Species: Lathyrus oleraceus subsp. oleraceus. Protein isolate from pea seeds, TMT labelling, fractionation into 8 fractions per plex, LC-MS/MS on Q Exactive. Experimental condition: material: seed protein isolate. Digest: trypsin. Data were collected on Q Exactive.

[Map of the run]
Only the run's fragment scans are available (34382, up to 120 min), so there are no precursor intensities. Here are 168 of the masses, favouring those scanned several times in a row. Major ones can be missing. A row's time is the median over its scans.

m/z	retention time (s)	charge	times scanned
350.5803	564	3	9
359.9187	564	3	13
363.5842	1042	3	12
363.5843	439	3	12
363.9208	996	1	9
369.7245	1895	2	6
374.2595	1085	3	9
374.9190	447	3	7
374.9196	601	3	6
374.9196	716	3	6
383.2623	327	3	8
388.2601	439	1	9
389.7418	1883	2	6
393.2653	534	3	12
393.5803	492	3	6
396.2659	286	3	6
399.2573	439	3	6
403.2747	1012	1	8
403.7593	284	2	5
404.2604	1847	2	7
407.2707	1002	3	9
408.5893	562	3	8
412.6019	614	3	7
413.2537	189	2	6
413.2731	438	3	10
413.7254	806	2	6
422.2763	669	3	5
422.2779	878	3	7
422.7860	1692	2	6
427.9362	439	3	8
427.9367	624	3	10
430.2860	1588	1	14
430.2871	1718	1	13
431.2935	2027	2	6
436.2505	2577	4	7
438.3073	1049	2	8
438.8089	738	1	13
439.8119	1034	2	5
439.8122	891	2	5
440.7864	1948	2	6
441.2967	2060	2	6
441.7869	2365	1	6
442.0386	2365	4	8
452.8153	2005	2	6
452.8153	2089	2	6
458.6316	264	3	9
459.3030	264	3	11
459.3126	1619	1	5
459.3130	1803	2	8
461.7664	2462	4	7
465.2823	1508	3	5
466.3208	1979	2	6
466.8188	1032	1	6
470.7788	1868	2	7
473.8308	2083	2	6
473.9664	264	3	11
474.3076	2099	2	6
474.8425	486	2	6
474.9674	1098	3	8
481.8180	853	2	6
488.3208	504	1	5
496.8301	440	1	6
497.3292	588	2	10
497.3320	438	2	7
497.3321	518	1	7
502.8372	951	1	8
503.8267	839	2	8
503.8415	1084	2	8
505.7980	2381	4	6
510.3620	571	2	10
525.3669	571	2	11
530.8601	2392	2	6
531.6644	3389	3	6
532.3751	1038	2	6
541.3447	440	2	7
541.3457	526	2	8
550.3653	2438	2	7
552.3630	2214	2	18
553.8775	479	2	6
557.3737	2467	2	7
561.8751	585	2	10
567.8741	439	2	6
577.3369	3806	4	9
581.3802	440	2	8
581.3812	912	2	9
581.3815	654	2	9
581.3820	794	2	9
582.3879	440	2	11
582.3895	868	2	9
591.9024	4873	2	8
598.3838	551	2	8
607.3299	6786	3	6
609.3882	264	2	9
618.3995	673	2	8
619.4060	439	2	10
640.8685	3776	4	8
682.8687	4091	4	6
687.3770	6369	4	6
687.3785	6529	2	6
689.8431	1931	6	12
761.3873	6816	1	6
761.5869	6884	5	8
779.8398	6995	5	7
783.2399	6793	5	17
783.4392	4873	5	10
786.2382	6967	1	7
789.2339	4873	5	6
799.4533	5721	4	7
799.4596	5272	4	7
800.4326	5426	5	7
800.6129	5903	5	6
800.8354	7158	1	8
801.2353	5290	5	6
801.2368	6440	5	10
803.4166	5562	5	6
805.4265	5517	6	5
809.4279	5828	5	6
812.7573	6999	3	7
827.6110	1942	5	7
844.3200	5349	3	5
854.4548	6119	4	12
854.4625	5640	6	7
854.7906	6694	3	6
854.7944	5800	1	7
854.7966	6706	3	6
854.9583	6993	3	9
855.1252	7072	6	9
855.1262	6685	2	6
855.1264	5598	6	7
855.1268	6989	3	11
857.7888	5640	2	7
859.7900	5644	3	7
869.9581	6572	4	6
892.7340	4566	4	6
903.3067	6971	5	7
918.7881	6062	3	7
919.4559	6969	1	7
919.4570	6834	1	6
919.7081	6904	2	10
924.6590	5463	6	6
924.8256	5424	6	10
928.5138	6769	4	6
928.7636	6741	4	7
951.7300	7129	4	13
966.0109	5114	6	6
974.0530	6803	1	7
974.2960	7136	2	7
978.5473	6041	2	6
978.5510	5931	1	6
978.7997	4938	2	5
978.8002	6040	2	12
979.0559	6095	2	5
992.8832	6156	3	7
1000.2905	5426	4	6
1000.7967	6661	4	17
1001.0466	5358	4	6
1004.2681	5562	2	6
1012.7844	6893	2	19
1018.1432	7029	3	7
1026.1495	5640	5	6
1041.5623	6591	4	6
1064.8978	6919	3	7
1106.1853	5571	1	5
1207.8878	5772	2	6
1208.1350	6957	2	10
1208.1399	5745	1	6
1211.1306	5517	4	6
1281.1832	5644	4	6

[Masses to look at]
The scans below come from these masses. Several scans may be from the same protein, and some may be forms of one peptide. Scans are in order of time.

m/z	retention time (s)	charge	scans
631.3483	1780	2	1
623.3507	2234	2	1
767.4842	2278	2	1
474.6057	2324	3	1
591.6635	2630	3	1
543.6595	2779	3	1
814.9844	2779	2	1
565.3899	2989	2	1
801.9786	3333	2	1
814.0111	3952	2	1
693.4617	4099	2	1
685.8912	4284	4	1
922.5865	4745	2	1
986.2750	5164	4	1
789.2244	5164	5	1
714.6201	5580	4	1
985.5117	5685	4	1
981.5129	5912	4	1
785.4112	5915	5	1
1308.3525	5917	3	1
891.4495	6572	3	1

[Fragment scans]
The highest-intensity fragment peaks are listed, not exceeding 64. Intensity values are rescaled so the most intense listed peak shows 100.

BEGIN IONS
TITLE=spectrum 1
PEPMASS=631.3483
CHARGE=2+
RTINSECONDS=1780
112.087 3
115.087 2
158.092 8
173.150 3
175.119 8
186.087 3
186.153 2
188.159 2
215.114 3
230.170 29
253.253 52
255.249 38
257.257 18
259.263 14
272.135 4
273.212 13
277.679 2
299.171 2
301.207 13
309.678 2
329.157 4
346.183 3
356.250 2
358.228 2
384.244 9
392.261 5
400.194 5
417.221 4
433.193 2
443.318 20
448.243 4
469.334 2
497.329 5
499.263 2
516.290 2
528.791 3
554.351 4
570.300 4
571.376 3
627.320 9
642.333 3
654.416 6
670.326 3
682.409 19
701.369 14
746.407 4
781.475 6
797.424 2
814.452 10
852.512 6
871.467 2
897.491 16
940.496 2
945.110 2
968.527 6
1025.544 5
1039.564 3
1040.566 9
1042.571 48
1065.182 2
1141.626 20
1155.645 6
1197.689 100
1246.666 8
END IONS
Peak labels:
y1 175.12
y4 346.18
y5 417.22
y6 516.29
y8 701.37
y9 814.45
b1 301.21
b2 448.24
b5 746.41
y1-NH3 158.09
y2-NH3 215.11
y3-NH3 272.14
y4-NH3 329.16
y5-NH3 400.19
y6-NH3 499.26
y7-NH3 627.32
y9-NH3 797.42
y10-CH4SO 897.49
b2-CH4SO 384.24
b3-CH4SO 497.33
b4-CH4SO 554.35
b5-CH4SO 682.41
b6-CH4SO 781.48
b7-CH4SO 852.51
a1 273.21
Imm-R-NH3 112.09
cleaved tag 230.17
Top hit: [+229.1629]-AM[+15.9949]IGQVAGGGR 99%

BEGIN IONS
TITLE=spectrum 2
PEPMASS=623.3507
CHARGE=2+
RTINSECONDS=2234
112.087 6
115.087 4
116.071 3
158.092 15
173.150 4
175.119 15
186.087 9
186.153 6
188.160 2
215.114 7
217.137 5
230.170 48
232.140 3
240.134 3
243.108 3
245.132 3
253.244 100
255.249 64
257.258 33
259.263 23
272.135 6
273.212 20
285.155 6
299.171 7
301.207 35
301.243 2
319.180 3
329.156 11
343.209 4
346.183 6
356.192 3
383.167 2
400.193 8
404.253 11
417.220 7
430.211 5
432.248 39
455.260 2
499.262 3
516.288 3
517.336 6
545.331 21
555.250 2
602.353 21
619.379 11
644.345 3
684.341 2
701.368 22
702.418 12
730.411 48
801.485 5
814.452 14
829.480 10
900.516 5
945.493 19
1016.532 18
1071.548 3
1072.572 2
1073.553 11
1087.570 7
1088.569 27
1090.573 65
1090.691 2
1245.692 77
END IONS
Against scan 1, the neutral mass is about 16.00 Da lighter. Shared peaks include that scan's b1, y1, y4, y5, y6, y8 and y9. Shifted by that mass: scan 1's b2 to 432.25, b5 to 730.41.
Peak labels:
y1 175.12
y2 232.14
y4 346.18
y5 417.22
y6 516.29
y7 644.35
y8 701.37
y9 814.45
y10 945.49
b1 301.21
b2 432.25
b3 545.33
b4 602.35
b5 730.41
b6 829.48
b7 900.52
y1-NH3 158.09
y2-NH3 215.11
y3-NH3 272.14
y4-NH3 329.16
y5-NH3 400.19
y6-NH3 499.26
y8-NH3 684.34
a1 273.21
a2 404.25
a3 517.34
a5 702.42
a6 801.49
precursor 1245.69
internal-AGG 186.09
internal-AGGG 243.11
internal-GQV 285.16
internal-IGQ 299.17
internal-GQVA 356.19
internal-MIGQ 430.21
Imm-R-NH3 112.09
cleaved tag 230.17
Top hit: [+229.1629]-AMIGQVAGGGR 99%

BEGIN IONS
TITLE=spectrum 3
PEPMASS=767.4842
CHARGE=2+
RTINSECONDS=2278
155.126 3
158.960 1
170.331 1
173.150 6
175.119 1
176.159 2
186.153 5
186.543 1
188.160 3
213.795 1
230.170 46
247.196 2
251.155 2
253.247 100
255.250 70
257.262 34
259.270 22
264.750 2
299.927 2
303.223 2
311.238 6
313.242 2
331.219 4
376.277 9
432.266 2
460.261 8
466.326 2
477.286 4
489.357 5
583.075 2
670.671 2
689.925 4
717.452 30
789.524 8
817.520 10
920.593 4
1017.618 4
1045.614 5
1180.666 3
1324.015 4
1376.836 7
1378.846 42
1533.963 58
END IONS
Peak labels:
y1 376.28
y2 489.36
y4 717.45
b1 331.22
b2 460.26
b3 817.52
b5 1045.61
a1 303.22
a2 432.27
a3 789.52
a5 1017.62
precursor 1533.96
cleaved tag 230.17
Top hit: [+229.1629]-TEK[+229.1629]PMLK[+229.1629] 95%

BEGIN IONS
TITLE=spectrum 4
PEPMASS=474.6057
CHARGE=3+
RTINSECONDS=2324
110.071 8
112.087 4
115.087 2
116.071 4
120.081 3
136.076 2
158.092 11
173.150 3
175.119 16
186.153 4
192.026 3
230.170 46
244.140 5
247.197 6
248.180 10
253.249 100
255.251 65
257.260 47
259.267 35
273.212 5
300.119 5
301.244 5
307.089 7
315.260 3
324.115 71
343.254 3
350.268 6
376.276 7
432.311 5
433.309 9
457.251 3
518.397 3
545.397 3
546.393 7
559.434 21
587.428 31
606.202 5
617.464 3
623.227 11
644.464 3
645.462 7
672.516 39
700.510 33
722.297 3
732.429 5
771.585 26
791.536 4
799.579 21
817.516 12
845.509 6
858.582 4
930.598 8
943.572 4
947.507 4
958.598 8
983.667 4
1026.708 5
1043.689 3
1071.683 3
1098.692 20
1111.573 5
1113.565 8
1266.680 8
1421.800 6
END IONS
Peak labels:
y1 175.12
y2 324.12
y5 623.23
y6 722.30
b1 587.43
b2 700.51
b3 799.58
b5 983.67
b6 1098.69
y1-NH3 158.09
y2-NH3 307.09
y5-NH3 606.20
a1 559.43
a2 672.52
a3 771.59
precursor 1421.80
internal-PSD 300.12
Imm-R-NH3 112.09
cleaved tag 230.17
Top hit: [+229.1629]-K[+229.1629]IVPSDC[+45.9877]R 90%

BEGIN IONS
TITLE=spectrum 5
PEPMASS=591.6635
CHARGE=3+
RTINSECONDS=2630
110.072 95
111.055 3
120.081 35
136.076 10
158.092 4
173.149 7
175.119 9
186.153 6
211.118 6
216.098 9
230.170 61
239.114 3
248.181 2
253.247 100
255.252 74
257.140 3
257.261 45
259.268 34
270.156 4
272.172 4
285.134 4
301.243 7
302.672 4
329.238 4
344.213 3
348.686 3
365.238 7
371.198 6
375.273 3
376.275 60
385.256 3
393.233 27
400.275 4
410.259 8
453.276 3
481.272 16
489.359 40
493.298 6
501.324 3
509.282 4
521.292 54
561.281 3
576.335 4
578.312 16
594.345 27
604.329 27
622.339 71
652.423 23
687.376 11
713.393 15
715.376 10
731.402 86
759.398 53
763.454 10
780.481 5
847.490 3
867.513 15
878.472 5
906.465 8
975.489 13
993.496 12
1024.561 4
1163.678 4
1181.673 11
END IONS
Peak labels:
y1 376.28
y2 489.36
y3 652.42
y4 780.48
y5 867.51
b1 393.23
b2 521.29
b3 622.34
b4 759.40
b5 906.47
b6 993.50
b7++ 561.28
y4-NH3 763.45
b3-H2O 604.33
b4-H2O++ 371.20
b6-H2O 975.49
a1 365.24
a2 493.30
a3 594.35
a4 731.40
a5 878.47
internal-TH-CO 211.12
internal-SQ 216.10
internal-TH 239.11
internal-HF-CO 257.14
internal-HF 285.13
Imm-H 110.07
Imm-F 120.08
Imm-Y 136.08
cleaved tag 230.17
Top hit: [+229.1629]-YQTHFSQYIK[+229.1629] 99%

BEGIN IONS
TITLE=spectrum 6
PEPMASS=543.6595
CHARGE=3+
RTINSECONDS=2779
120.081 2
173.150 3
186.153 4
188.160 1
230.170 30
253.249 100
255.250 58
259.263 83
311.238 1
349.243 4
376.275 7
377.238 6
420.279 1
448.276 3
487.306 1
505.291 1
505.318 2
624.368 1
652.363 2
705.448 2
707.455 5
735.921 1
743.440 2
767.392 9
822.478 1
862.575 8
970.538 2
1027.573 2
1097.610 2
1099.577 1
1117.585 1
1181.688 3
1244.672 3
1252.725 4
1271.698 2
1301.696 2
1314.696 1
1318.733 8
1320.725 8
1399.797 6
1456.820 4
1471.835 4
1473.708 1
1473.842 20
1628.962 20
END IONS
Peak labels:
y1 376.28
y2 505.32
y3 862.58
y6 1181.69
y7 1252.73
b1 377.24
b2 448.28
b3 505.29
b4 652.36
b5 767.39
y2-H2O 487.31
a1 349.24
a2 420.28
a4 624.37
precursor 1628.96
Imm-F 120.08
cleaved tag 230.17
Top hit: [+229.1629]-FAGFDK[+229.1629]EK[+229.1629] 90%

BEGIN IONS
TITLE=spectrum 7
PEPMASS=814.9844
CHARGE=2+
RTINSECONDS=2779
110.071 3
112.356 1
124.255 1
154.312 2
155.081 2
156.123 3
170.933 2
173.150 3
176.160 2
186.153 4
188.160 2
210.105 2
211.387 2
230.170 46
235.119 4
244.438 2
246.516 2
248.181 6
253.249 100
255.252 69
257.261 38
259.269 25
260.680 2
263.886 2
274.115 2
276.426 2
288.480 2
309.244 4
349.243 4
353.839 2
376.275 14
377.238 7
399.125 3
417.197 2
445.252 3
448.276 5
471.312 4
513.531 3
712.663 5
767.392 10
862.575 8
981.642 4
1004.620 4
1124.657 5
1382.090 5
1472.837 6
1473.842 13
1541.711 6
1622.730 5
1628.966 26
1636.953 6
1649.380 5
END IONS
The same neutral mass as scan 6, in a different charge state and at about the same time. The peaks in common include scan 6's b1, b2, b5, y1 and y3.
Peak labels:
y1 376.28
y3 862.58
b1 377.24
b2 448.28
b5 767.39
b6 1124.66
a1 349.24
precursor 1628.97
cleaved tag 230.17
Top hit: [+229.1629]-FAGFDK[+229.1629]EK[+229.1629] 90%

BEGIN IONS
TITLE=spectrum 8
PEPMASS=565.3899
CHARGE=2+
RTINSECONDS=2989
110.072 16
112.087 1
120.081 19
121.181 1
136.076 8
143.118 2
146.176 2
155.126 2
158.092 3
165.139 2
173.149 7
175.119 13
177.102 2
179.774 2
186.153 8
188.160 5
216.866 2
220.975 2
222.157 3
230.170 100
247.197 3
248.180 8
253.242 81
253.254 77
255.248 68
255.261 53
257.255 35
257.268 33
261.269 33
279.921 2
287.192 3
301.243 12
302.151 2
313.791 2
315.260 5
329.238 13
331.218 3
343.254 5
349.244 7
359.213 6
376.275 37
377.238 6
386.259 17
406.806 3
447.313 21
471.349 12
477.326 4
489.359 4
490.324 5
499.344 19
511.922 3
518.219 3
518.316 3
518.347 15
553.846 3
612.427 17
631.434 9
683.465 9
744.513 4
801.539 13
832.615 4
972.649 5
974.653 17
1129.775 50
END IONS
Peak labels:
y1 376.28
y2 447.31
y3 518.35
y4 631.43
y5 744.51
y6 801.54
b1 329.24
b2 386.26
b3 499.34
b4 612.43
b5 683.47
a1 301.24
a3 471.35
precursor 1129.78
cleaved tag 230.17
Top hit: [+229.1629]-VGLIAAK[+229.1629] 99%

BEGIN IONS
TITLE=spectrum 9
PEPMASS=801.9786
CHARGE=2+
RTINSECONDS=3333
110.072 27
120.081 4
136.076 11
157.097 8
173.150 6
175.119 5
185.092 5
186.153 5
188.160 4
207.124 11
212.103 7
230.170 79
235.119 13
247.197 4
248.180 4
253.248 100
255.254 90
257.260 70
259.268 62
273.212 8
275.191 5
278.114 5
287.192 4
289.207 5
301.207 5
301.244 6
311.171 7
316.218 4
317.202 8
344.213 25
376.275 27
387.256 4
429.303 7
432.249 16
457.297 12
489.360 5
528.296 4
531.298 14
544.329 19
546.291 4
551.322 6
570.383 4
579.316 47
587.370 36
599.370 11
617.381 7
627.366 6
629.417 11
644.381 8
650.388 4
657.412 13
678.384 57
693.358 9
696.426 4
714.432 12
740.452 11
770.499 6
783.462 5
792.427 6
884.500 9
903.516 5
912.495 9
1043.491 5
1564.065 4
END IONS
Peak labels:
y1 376.28
y4 587.37
b1 317.20
b3 528.30
b4 627.37
b5 740.45
b6 903.52
a1 289.21
a4 599.37
Imm-Y 136.08
cleaved tag 230.17
Top hit: [+229.1629]-SPNVIYLPGGK[+229.1629] 50%; else [+229.1629]-NLSRGEGQK[+229.1629]R 20%

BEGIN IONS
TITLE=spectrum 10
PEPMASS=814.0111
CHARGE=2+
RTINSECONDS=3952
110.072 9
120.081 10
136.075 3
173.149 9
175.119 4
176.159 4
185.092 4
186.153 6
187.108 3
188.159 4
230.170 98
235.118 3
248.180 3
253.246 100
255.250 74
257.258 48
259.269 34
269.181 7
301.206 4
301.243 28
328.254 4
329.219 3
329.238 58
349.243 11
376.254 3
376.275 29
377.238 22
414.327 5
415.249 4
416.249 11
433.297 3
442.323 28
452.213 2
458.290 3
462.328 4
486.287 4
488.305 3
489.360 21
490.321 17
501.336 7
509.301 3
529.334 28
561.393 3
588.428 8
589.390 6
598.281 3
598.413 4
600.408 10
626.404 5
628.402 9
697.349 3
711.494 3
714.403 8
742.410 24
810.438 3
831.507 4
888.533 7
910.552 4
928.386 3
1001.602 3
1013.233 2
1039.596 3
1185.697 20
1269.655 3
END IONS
Peak labels:
y1 376.28
y2 489.36
y3 588.43
y5 831.51
y6 888.53
y9 1185.70
b1 329.24
b2 442.32
b4 626.40
b7 910.55
b8 1039.60
a1 301.24
a2 414.33
a4 598.41
internal-PSIGNE 598.28
cleaved tag 230.17
Top hit: [+229.1629]-VLPSIGNEVLK[+229.1629] 99%

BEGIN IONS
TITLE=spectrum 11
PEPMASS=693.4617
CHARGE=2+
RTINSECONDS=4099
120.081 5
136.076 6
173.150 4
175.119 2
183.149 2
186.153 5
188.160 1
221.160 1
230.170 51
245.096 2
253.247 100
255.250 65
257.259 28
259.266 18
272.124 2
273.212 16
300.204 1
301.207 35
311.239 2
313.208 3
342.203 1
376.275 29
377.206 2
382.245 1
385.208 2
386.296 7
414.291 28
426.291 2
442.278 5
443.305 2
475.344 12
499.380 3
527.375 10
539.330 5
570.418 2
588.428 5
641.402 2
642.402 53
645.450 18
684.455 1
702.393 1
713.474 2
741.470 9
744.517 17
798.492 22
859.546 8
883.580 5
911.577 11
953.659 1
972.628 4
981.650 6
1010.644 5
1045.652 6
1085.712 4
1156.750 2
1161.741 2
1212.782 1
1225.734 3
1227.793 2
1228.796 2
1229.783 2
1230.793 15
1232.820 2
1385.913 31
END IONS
Peak labels:
y1 376.28
y2 475.34
y3 588.43
y4 645.45
y5 744.52
y6 859.55
y7 972.63
y8 1085.71
b1 301.21
b2 414.29
b3 527.38
b4 642.40
b5 741.47
b6 798.49
b7 911.58
b8 1010.64
y3-H2O 570.42
a1 273.21
a2 386.30
a3 499.38
a5 713.47
a7 883.58
precursor-H2O++ 684.46
precursor 1385.91
internal-DVG 272.12
internal-LLD 342.20
internal-LDVG 385.21
cleaved tag 230.17
Top hit: [+229.1629]-ALLDVGLVK[+229.1629] 99%

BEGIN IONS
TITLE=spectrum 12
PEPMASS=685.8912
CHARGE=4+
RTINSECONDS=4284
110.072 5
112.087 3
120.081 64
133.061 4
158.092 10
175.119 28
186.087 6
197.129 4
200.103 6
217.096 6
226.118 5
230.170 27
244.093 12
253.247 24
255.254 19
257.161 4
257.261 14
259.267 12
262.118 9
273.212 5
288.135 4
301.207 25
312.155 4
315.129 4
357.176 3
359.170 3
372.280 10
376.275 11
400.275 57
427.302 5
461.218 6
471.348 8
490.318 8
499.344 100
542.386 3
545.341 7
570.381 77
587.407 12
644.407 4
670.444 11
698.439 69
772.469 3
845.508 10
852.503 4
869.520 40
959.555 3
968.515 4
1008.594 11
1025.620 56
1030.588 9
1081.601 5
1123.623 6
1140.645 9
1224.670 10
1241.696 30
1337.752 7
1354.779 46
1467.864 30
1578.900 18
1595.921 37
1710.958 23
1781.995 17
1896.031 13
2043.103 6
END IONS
Peak labels:
y1 175.12
y5 545.34
y6 644.41
y7 772.47
y8 869.52
y9 1025.62
y10 1140.65
y11 1241.70
y12 1354.78
y13 1467.86
y14 1595.92
y15 1710.96
y16 1782.00
y17 1896.03
y18 2043.10
b1 301.21
b2 400.28
b3 499.34
b4 570.38
b5 698.44
b6 845.51
b7 959.56
b8 1030.59
y1-NH3 158.09
y2-NH3 257.16
y9-NH3 1008.59
y10-NH3 1123.62
y11-NH3 1224.67
y12-NH3 1337.75
y14-NH3 1578.90
a1 273.21
a2 372.28
a3 471.35
a4 542.39
a5 670.44
internal-NA 186.09
internal-AQ 200.10
internal-PQ 226.12
internal-DQ 244.09
internal-FN 262.12
internal-ADQ 315.13
internal-DQL 357.18
internal-AQFN 461.22
Imm-R-NH3 112.09
Imm-F 120.08
cleaved tag 230.17
Top hit: [+229.1629]-AVVAQFNADQLLTDRPQVSALVR 99%

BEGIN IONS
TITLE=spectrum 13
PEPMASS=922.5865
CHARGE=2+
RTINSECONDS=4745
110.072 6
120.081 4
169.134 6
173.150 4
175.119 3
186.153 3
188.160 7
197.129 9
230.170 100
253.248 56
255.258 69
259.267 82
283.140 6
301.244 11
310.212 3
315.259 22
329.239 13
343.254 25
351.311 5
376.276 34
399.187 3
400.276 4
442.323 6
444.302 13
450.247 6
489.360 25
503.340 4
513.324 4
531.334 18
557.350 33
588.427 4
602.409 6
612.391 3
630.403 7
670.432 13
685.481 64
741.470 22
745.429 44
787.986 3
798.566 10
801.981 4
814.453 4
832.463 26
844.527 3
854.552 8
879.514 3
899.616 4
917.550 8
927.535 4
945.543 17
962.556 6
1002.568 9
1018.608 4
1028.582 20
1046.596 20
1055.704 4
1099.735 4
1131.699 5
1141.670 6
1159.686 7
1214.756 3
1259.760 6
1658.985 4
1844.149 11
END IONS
Peak labels: no assignments
Top hit: unknown

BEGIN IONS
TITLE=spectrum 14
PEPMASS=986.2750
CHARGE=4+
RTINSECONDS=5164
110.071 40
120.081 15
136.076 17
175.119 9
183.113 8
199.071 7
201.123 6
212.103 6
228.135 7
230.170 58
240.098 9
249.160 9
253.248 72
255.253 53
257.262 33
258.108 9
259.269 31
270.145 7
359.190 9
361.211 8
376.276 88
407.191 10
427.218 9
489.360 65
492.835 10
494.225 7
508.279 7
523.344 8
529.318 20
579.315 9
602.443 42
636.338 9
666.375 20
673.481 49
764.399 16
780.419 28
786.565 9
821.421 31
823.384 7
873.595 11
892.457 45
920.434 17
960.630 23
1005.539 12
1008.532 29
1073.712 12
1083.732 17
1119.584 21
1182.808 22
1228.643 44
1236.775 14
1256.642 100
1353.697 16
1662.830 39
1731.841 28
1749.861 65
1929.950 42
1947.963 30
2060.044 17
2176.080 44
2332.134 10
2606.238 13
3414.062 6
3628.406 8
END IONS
Peak labels:
y1 376.28
y2 489.36
y3 602.44
y4 673.48
y5 786.57
y6 873.60
y7 960.63
y8 1073.71
y9 1236.78
b1 361.21
b2 508.28
b3 579.32
b4 636.34
b6 764.40
b7 821.42
b8 892.46
b9 1005.54
b11 1119.58
b12 1256.64
b13 1353.70
b16 1662.83
b17 1749.86
b19 1947.96
b21 2176.08
b17-H2O 1731.84
b19-H2O 1929.95
b23-H2O 2332.13
a12 1228.64
internal-IS-H2O 183.11
internal-IS 201.12
internal-QV 228.14
internal-EQ-H2O 240.10
internal-EQ 258.11
internal-SSLA 359.19
internal-PPPD 407.19
internal-PTLD 427.22
internal-PPPDS 494.23
Imm-H 110.07
Imm-F 120.08
Imm-Y 136.08
cleaved tag 230.17
Top hit: [+229.1629]-MFAGAGGALGGHPPPDSPTLDSSEQVYISSLALLK[+229.1629] 99%

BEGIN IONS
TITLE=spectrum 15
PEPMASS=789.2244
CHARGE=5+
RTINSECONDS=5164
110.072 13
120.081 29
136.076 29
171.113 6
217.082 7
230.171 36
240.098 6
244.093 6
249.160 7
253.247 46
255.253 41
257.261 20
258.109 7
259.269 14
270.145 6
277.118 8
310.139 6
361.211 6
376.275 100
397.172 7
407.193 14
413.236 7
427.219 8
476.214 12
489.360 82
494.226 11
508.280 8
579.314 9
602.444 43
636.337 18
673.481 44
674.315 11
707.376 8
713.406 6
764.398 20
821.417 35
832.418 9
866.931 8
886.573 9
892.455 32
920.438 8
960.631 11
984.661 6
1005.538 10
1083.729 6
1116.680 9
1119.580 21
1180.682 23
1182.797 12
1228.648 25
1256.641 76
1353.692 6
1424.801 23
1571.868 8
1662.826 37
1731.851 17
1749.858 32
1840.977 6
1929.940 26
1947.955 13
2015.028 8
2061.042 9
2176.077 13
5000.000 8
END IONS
Same neutral mass as scan 14, in a different charge state and at about the same time. Recurring here: scan 14's b17, b19, b21, y1, y2, y3, y4 and y7.
Peak labels:
y1 376.28
y2 489.36
y3 602.44
y4 673.48
y7 960.63
b1 361.21
b2 508.28
b3 579.31
b4 636.34
b5 707.38
b6 764.40
b7 821.42
b8 892.46
b9 1005.54
b11 1119.58
b12 1256.64
b13 1353.69
b16 1662.83
b17 1749.86
b19 1947.96
b20 2061.04
b21 2176.08
b17-H2O 1731.85
b19-H2O 1929.94
a12 1228.65
internal-LG 171.11
internal-SE 217.08
internal-EQ-H2O 240.10
internal-EQ 258.11
internal-PPD 310.14
internal-PPDS 397.17
internal-PPPD 407.19
internal-PTLD 427.22
internal-PPPDS 494.23
Imm-H 110.07
Imm-F 120.08
Imm-Y 136.08
cleaved tag 230.17
Top hit: [+229.1629]-MFAGAGGALGGHPPPDSPTLDSSEQVYISSLALLK[+229.1629] 99%

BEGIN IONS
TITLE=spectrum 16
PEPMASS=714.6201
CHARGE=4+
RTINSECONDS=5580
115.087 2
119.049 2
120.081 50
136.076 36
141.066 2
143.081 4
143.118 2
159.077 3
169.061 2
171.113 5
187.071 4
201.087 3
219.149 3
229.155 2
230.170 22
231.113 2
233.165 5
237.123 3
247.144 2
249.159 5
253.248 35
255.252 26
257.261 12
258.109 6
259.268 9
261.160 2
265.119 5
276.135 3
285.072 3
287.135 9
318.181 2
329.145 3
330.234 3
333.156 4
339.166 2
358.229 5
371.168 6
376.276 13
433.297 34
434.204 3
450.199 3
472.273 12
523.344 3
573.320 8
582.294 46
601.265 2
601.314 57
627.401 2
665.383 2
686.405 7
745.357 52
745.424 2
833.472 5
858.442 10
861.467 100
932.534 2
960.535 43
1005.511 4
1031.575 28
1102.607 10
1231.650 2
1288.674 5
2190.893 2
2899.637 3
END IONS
Peak labels:
y1 376.28
y2 433.30
y3 582.29
y4 745.36
y5 858.44
y6 1005.51
b1 358.23
b2 472.27
b3 601.31
b5 861.47
b6 960.54
b7 1031.58
b8 1102.61
b9 1231.65
b10 1288.67
a1 330.23
a3 573.32
a5 833.47
a6 932.53
internal-AA-CO 115.09
internal-TG-H2O 141.07
internal-AA 143.08
internal-VA-CO 143.12
internal-TG 159.08
internal-EG-H2O 169.06
internal-VA 171.11
internal-EG 187.07
internal-AE 201.09
internal-FV-CO 219.15
internal-LF-CO 233.17
internal-YT-CO 237.12
internal-FV 247.14
internal-AEG 258.11
internal-LF 261.16
internal-YT 265.12
internal-QF 276.14
internal-TGQ 287.14
internal-FVA 318.18
internal-AAEG 329.15
internal-GQF 333.16
internal-TGQF 434.20
internal-YTGQ 450.20
Imm-F 120.08
Imm-Y 136.08
cleaved tag 230.17
Top hit: [+229.1629]-QNELFVAAEGLYTGQFIYC[+45.9877]GK[+229.1629] 90%

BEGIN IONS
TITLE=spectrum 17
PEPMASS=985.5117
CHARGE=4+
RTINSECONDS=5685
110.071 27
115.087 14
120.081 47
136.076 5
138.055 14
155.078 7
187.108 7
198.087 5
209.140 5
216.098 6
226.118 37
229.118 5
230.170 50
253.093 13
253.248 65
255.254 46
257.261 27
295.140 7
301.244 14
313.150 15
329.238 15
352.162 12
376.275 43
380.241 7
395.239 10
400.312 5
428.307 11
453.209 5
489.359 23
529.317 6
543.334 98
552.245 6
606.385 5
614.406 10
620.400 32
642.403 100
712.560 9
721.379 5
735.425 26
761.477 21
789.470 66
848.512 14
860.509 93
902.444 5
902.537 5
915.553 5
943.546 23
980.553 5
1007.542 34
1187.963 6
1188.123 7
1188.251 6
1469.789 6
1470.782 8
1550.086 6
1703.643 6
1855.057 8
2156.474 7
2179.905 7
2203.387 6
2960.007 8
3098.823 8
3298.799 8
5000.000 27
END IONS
Peak labels:
y1 376.28
y2 489.36
y3 620.40
y4 735.43
y5 848.51
b1 329.24
b2 428.31
b3 543.33
b4 642.40
b5 789.47
b6 860.51
b7 1007.54
y13-NH3++ 902.44
b7-CH4SO 943.55
b13-CH4SO 1470.78
a1 301.24
a2 400.31
a4 614.41
a5 761.48
internal-VS 187.11
internal-QS-H2O 198.09
internal-QS 216.10
internal-PQ 226.12
internal-VE 229.12
internal-DH 253.09
internal-PQS-H2O 295.14
internal-PQS 313.15
internal-VDH 352.16
Imm-H 110.07
Imm-F 120.08
cleaved tag 230.17
Top hit: [+229.1629]-VVDVFAM[+15.9949]PQSGTGVSVEAVDHVFQTNMLDMLK[+229.1629] 90%

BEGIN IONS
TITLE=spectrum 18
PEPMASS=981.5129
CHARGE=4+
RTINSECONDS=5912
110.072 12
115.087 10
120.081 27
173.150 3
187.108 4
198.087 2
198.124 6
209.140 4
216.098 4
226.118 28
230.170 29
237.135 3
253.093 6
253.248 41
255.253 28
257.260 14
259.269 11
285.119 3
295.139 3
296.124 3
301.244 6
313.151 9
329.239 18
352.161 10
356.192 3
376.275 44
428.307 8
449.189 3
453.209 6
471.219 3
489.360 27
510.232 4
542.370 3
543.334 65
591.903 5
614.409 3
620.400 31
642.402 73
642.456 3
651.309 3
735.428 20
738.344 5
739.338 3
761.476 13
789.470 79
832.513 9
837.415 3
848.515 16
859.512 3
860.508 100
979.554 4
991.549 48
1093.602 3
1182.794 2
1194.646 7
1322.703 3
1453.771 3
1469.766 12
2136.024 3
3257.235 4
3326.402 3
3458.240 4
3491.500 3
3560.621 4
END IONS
Compared with scan 17, this peptide measures about 16.00 Da lighter. The peaks in common include that scan's b4, b5, b6, y1, y2, y3, y4 and y5. Moved by the same mass: scan 17's b7 to 991.55.
Peak labels:
y1 376.28
y2 489.36
y3 620.40
y4 735.43
y5 848.52
y6 979.55
y7 1093.60
y8 1194.65
y9 1322.70
y10 1469.77
b1 329.24
b2 428.31
b3 543.33
b4 642.40
b5 789.47
b6 860.51
b7 991.55
a1 301.24
a4 614.41
a5 761.48
a6 832.51
internal-VS 187.11
internal-QS-H2O 198.09
internal-PQ-CO 198.12
internal-HV-CO 209.14
internal-QS 216.10
internal-PQ 226.12
internal-HV 237.14
internal-DH 253.09
internal-PQS-H2O 295.14
internal-PQS 313.15
internal-VDH 352.16
internal-PQSGT 471.22
Imm-H 110.07
Imm-F 120.08
cleaved tag 230.17
Top hit: [+229.1629]-VVDVFAMPQSGTGVSVEAVDHVFQTNMLDMLK[+229.1629] 99%

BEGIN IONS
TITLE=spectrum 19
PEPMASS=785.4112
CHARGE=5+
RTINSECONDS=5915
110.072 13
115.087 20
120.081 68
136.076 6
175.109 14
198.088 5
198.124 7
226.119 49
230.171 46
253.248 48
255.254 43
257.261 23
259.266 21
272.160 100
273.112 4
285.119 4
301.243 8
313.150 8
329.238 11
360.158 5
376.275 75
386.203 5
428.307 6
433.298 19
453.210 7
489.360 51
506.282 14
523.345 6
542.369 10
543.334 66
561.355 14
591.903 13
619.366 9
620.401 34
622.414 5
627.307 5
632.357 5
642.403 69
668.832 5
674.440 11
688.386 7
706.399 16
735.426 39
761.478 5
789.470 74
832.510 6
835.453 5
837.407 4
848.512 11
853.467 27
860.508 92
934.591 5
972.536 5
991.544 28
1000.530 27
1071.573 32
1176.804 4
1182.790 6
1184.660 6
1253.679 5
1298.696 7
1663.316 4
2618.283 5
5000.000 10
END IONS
The same neutral mass as scan 18, in a different charge state and at about the same time. The peaks in common include scan 18's b5, b6, b7, y1, y2, y3, y4 and y5.
Peak labels:
y1 376.28
y2 489.36
y3 620.40
y4 735.43
y5 848.51
b1 329.24
b2 428.31
b3 543.33
b4 642.40
b5 789.47
b6 860.51
b7 991.54
a1 301.24
a5 761.48
a6 832.51
internal-PQ-CO 198.12
internal-PQ 226.12
internal-PQS 313.15
internal-MLD 360.16
Imm-H 110.07
Imm-F 120.08
cleaved tag 230.17
Top hit: [+229.1629]-VVDVFAMPQSGTGVSVEAVDHVFQTNMLDMLK[+229.1629] 90%

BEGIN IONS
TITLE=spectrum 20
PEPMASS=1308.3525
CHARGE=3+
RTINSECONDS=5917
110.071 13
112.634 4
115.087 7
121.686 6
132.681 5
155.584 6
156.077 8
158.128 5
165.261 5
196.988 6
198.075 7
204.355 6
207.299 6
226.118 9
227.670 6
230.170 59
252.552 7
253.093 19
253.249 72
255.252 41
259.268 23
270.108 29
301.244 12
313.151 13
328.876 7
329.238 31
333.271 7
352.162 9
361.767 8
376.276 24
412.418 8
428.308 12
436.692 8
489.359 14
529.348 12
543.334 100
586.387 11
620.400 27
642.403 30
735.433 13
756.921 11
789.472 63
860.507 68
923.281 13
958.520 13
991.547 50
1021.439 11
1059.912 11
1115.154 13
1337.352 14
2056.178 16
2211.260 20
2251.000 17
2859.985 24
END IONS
Same neutral mass as scan 18, in a different charge state and at about the same time. Recurring here: that scan's b4, b5, b6, b7, y1, y2, y3 and y4.
Peak labels:
y1 376.28
y2 489.36
y3 620.40
y4 735.43
b1 329.24
b2 428.31
b3 543.33
b4 642.40
b5 789.47
b6 860.51
b7 991.55
a1 301.24
internal-PQ 226.12
internal-DH 253.09
internal-PQS 313.15
internal-VDH 352.16
Imm-H 110.07
cleaved tag 230.17
Top hit: [+229.1629]-VVDVFAMPQSGTGVSVEAVDHVFQTNMLDMLK[+229.1629] 90%

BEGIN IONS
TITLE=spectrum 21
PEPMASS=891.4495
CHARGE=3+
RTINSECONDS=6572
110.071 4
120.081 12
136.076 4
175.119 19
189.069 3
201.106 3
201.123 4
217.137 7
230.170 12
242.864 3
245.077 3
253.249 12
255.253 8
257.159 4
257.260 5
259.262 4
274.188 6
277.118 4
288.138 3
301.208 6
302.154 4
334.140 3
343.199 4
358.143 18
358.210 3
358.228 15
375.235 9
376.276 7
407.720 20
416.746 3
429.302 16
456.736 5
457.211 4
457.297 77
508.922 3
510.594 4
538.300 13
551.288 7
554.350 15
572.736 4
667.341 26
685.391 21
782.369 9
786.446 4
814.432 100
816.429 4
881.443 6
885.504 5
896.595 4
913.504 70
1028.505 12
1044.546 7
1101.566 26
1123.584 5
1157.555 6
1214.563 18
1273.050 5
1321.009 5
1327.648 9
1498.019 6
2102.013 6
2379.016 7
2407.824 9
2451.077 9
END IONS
Peak labels:
y1 175.12
y2 274.19
y3 375.24
y4 538.30
y5 667.34
y6 782.37
y7 881.44
y8 1028.51
y9 1157.56
y10 1214.56
y11 1327.65
b1 301.21
b2 358.23
b3 457.30
b4 554.35
b5 685.39
b6 814.43
b7 913.50
b8 1044.55
b9 1101.57
y2-NH3 257.16
y3-NH3 358.21
a3 429.30
a7 885.50
internal-MG 189.07
internal-TV 201.12
internal-DE 245.08
internal-EF 277.12
internal-VMG 288.14
internal-MGL 302.15
internal-GEF 334.14
internal-PME 358.14
internal-VPME 457.21
Imm-F 120.08
Imm-Y 136.08
cleaved tag 230.17
Top hit: [+229.1629]-AGVPMEVMGLMLGEFVDEYTVR 99%

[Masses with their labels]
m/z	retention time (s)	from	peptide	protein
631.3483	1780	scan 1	[+229.1629]-AM[+15.9949]IGQVAGGGR	60S ribosomal protein L8-3 (A0A9D4XWB9)
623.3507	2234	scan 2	[+229.1629]-AMIGQVAGGGR	60S ribosomal protein L8-3 (A0A9D4XWB9)
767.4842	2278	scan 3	[+229.1629]-TEK[+229.1629]PMLK[+229.1629]	60S ribosomal protein L8-3 (A0A9D4XWB9)
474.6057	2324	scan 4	[+229.1629]-K[+229.1629]IVPSDC[+45.9877]R	60S ribosomal protein L8-3 (A0A9D4XWB9)
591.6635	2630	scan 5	[+229.1629]-YQTHFSQYIK[+229.1629]	a variant or close relative of 60S ribosomal protein L5 (A0A9D5AU47)
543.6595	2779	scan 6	[+229.1629]-FAGFDK[+229.1629]EK[+229.1629]	60S ribosomal protein L5 (A0A9D5AU47)
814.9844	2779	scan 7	[+229.1629]-FAGFDK[+229.1629]EK[+229.1629]	60S ribosomal protein L5 (A0A9D5AU47)
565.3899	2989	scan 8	[+229.1629]-VGLIAAK[+229.1629]	60S ribosomal protein L8-3 (A0A9D4XWB9)
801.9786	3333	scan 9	[+229.1629]-SPNVIYLPGGK[+229.1629] (only a guess)	a variant or close relative of Prohibitin (A0A9D4X0K8), if the peptide is right
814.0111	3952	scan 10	[+229.1629]-VLPSIGNEVLK[+229.1629]	Prohibitin (A0A9D4X0K8)
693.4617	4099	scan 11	[+229.1629]-ALLDVGLVK[+229.1629]	60S ribosomal protein L5 (A0A9D5AU47)
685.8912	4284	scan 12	[+229.1629]-AVVAQFNADQLLTDRPQVSALVR	Prohibitin (A0A9D4X0K8)
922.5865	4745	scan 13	not assigned	-
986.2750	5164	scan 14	[+229.1629]-MFAGAGGALGGHPPPDSPTLDSSEQVYISSLALLK[+229.1629]	Variant 2, multicatalytic endopeptidase (A0A9D4W281)
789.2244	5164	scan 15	[+229.1629]-MFAGAGGALGGHPPPDSPTLDSSEQVYISSLALLK[+229.1629]	Variant 2, multicatalytic endopeptidase (A0A9D4W281)
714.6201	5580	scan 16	[+229.1629]-QNELFVAAEGLYTGQFIYC[+45.9877]GK[+229.1629]	60S ribosomal protein L8-3 (A0A9D4XWB9)
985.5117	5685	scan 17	[+229.1629]-VVDVFAM[+15.9949]PQSGTGVSVEAVDHVFQTNMLDMLK[+229.1629]	Variant 2, multicatalytic endopeptidase (A0A9D4W281)
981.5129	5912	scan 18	[+229.1629]-VVDVFAMPQSGTGVSVEAVDHVFQTNMLDMLK[+229.1629]	Variant 2, multicatalytic endopeptidase (A0A9D4W281)
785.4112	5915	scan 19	[+229.1629]-VVDVFAMPQSGTGVSVEAVDHVFQTNMLDMLK[+229.1629]	Variant 2, multicatalytic endopeptidase (A0A9D4W281)
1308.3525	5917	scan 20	[+229.1629]-VVDVFAMPQSGTGVSVEAVDHVFQTNMLDMLK[+229.1629]	Variant 2, multicatalytic endopeptidase (A0A9D4W281)
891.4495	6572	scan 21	[+229.1629]-AGVPMEVMGLMLGEFVDEYTVR	Variant 2, multicatalytic endopeptidase (A0A9D4W281)

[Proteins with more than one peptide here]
- Scans 1, 2, 3, 4, 8 and 16: 5 peptides of 60S ribosomal protein L8-3 (KIW84_033644, A0A9D4XWB9). These scans cover residues 72-92, 156-181 and 235-241 of its 259 residues.
- Scans 5, 6, 7 and 11: 3 peptides of 60S ribosomal protein L5 (KIW84_045387, A0A9D5AU47) or of its close relatives.
- Scans 10 and 12: 2 peptides of Prohibitin (KIW84_056413, A0A9D4X0K8). These scans cover residues 123-156 of its 279 residues. Scan 9 may belong here too.
- Scans 14, 15, 17, 18, 19, 20 and 21: 3 peptides of Variant 2, multicatalytic endopeptidase (KIW84_060305, A0A9D4W281). These scans cover residues 10-44 and 51-104 of its 313 residues.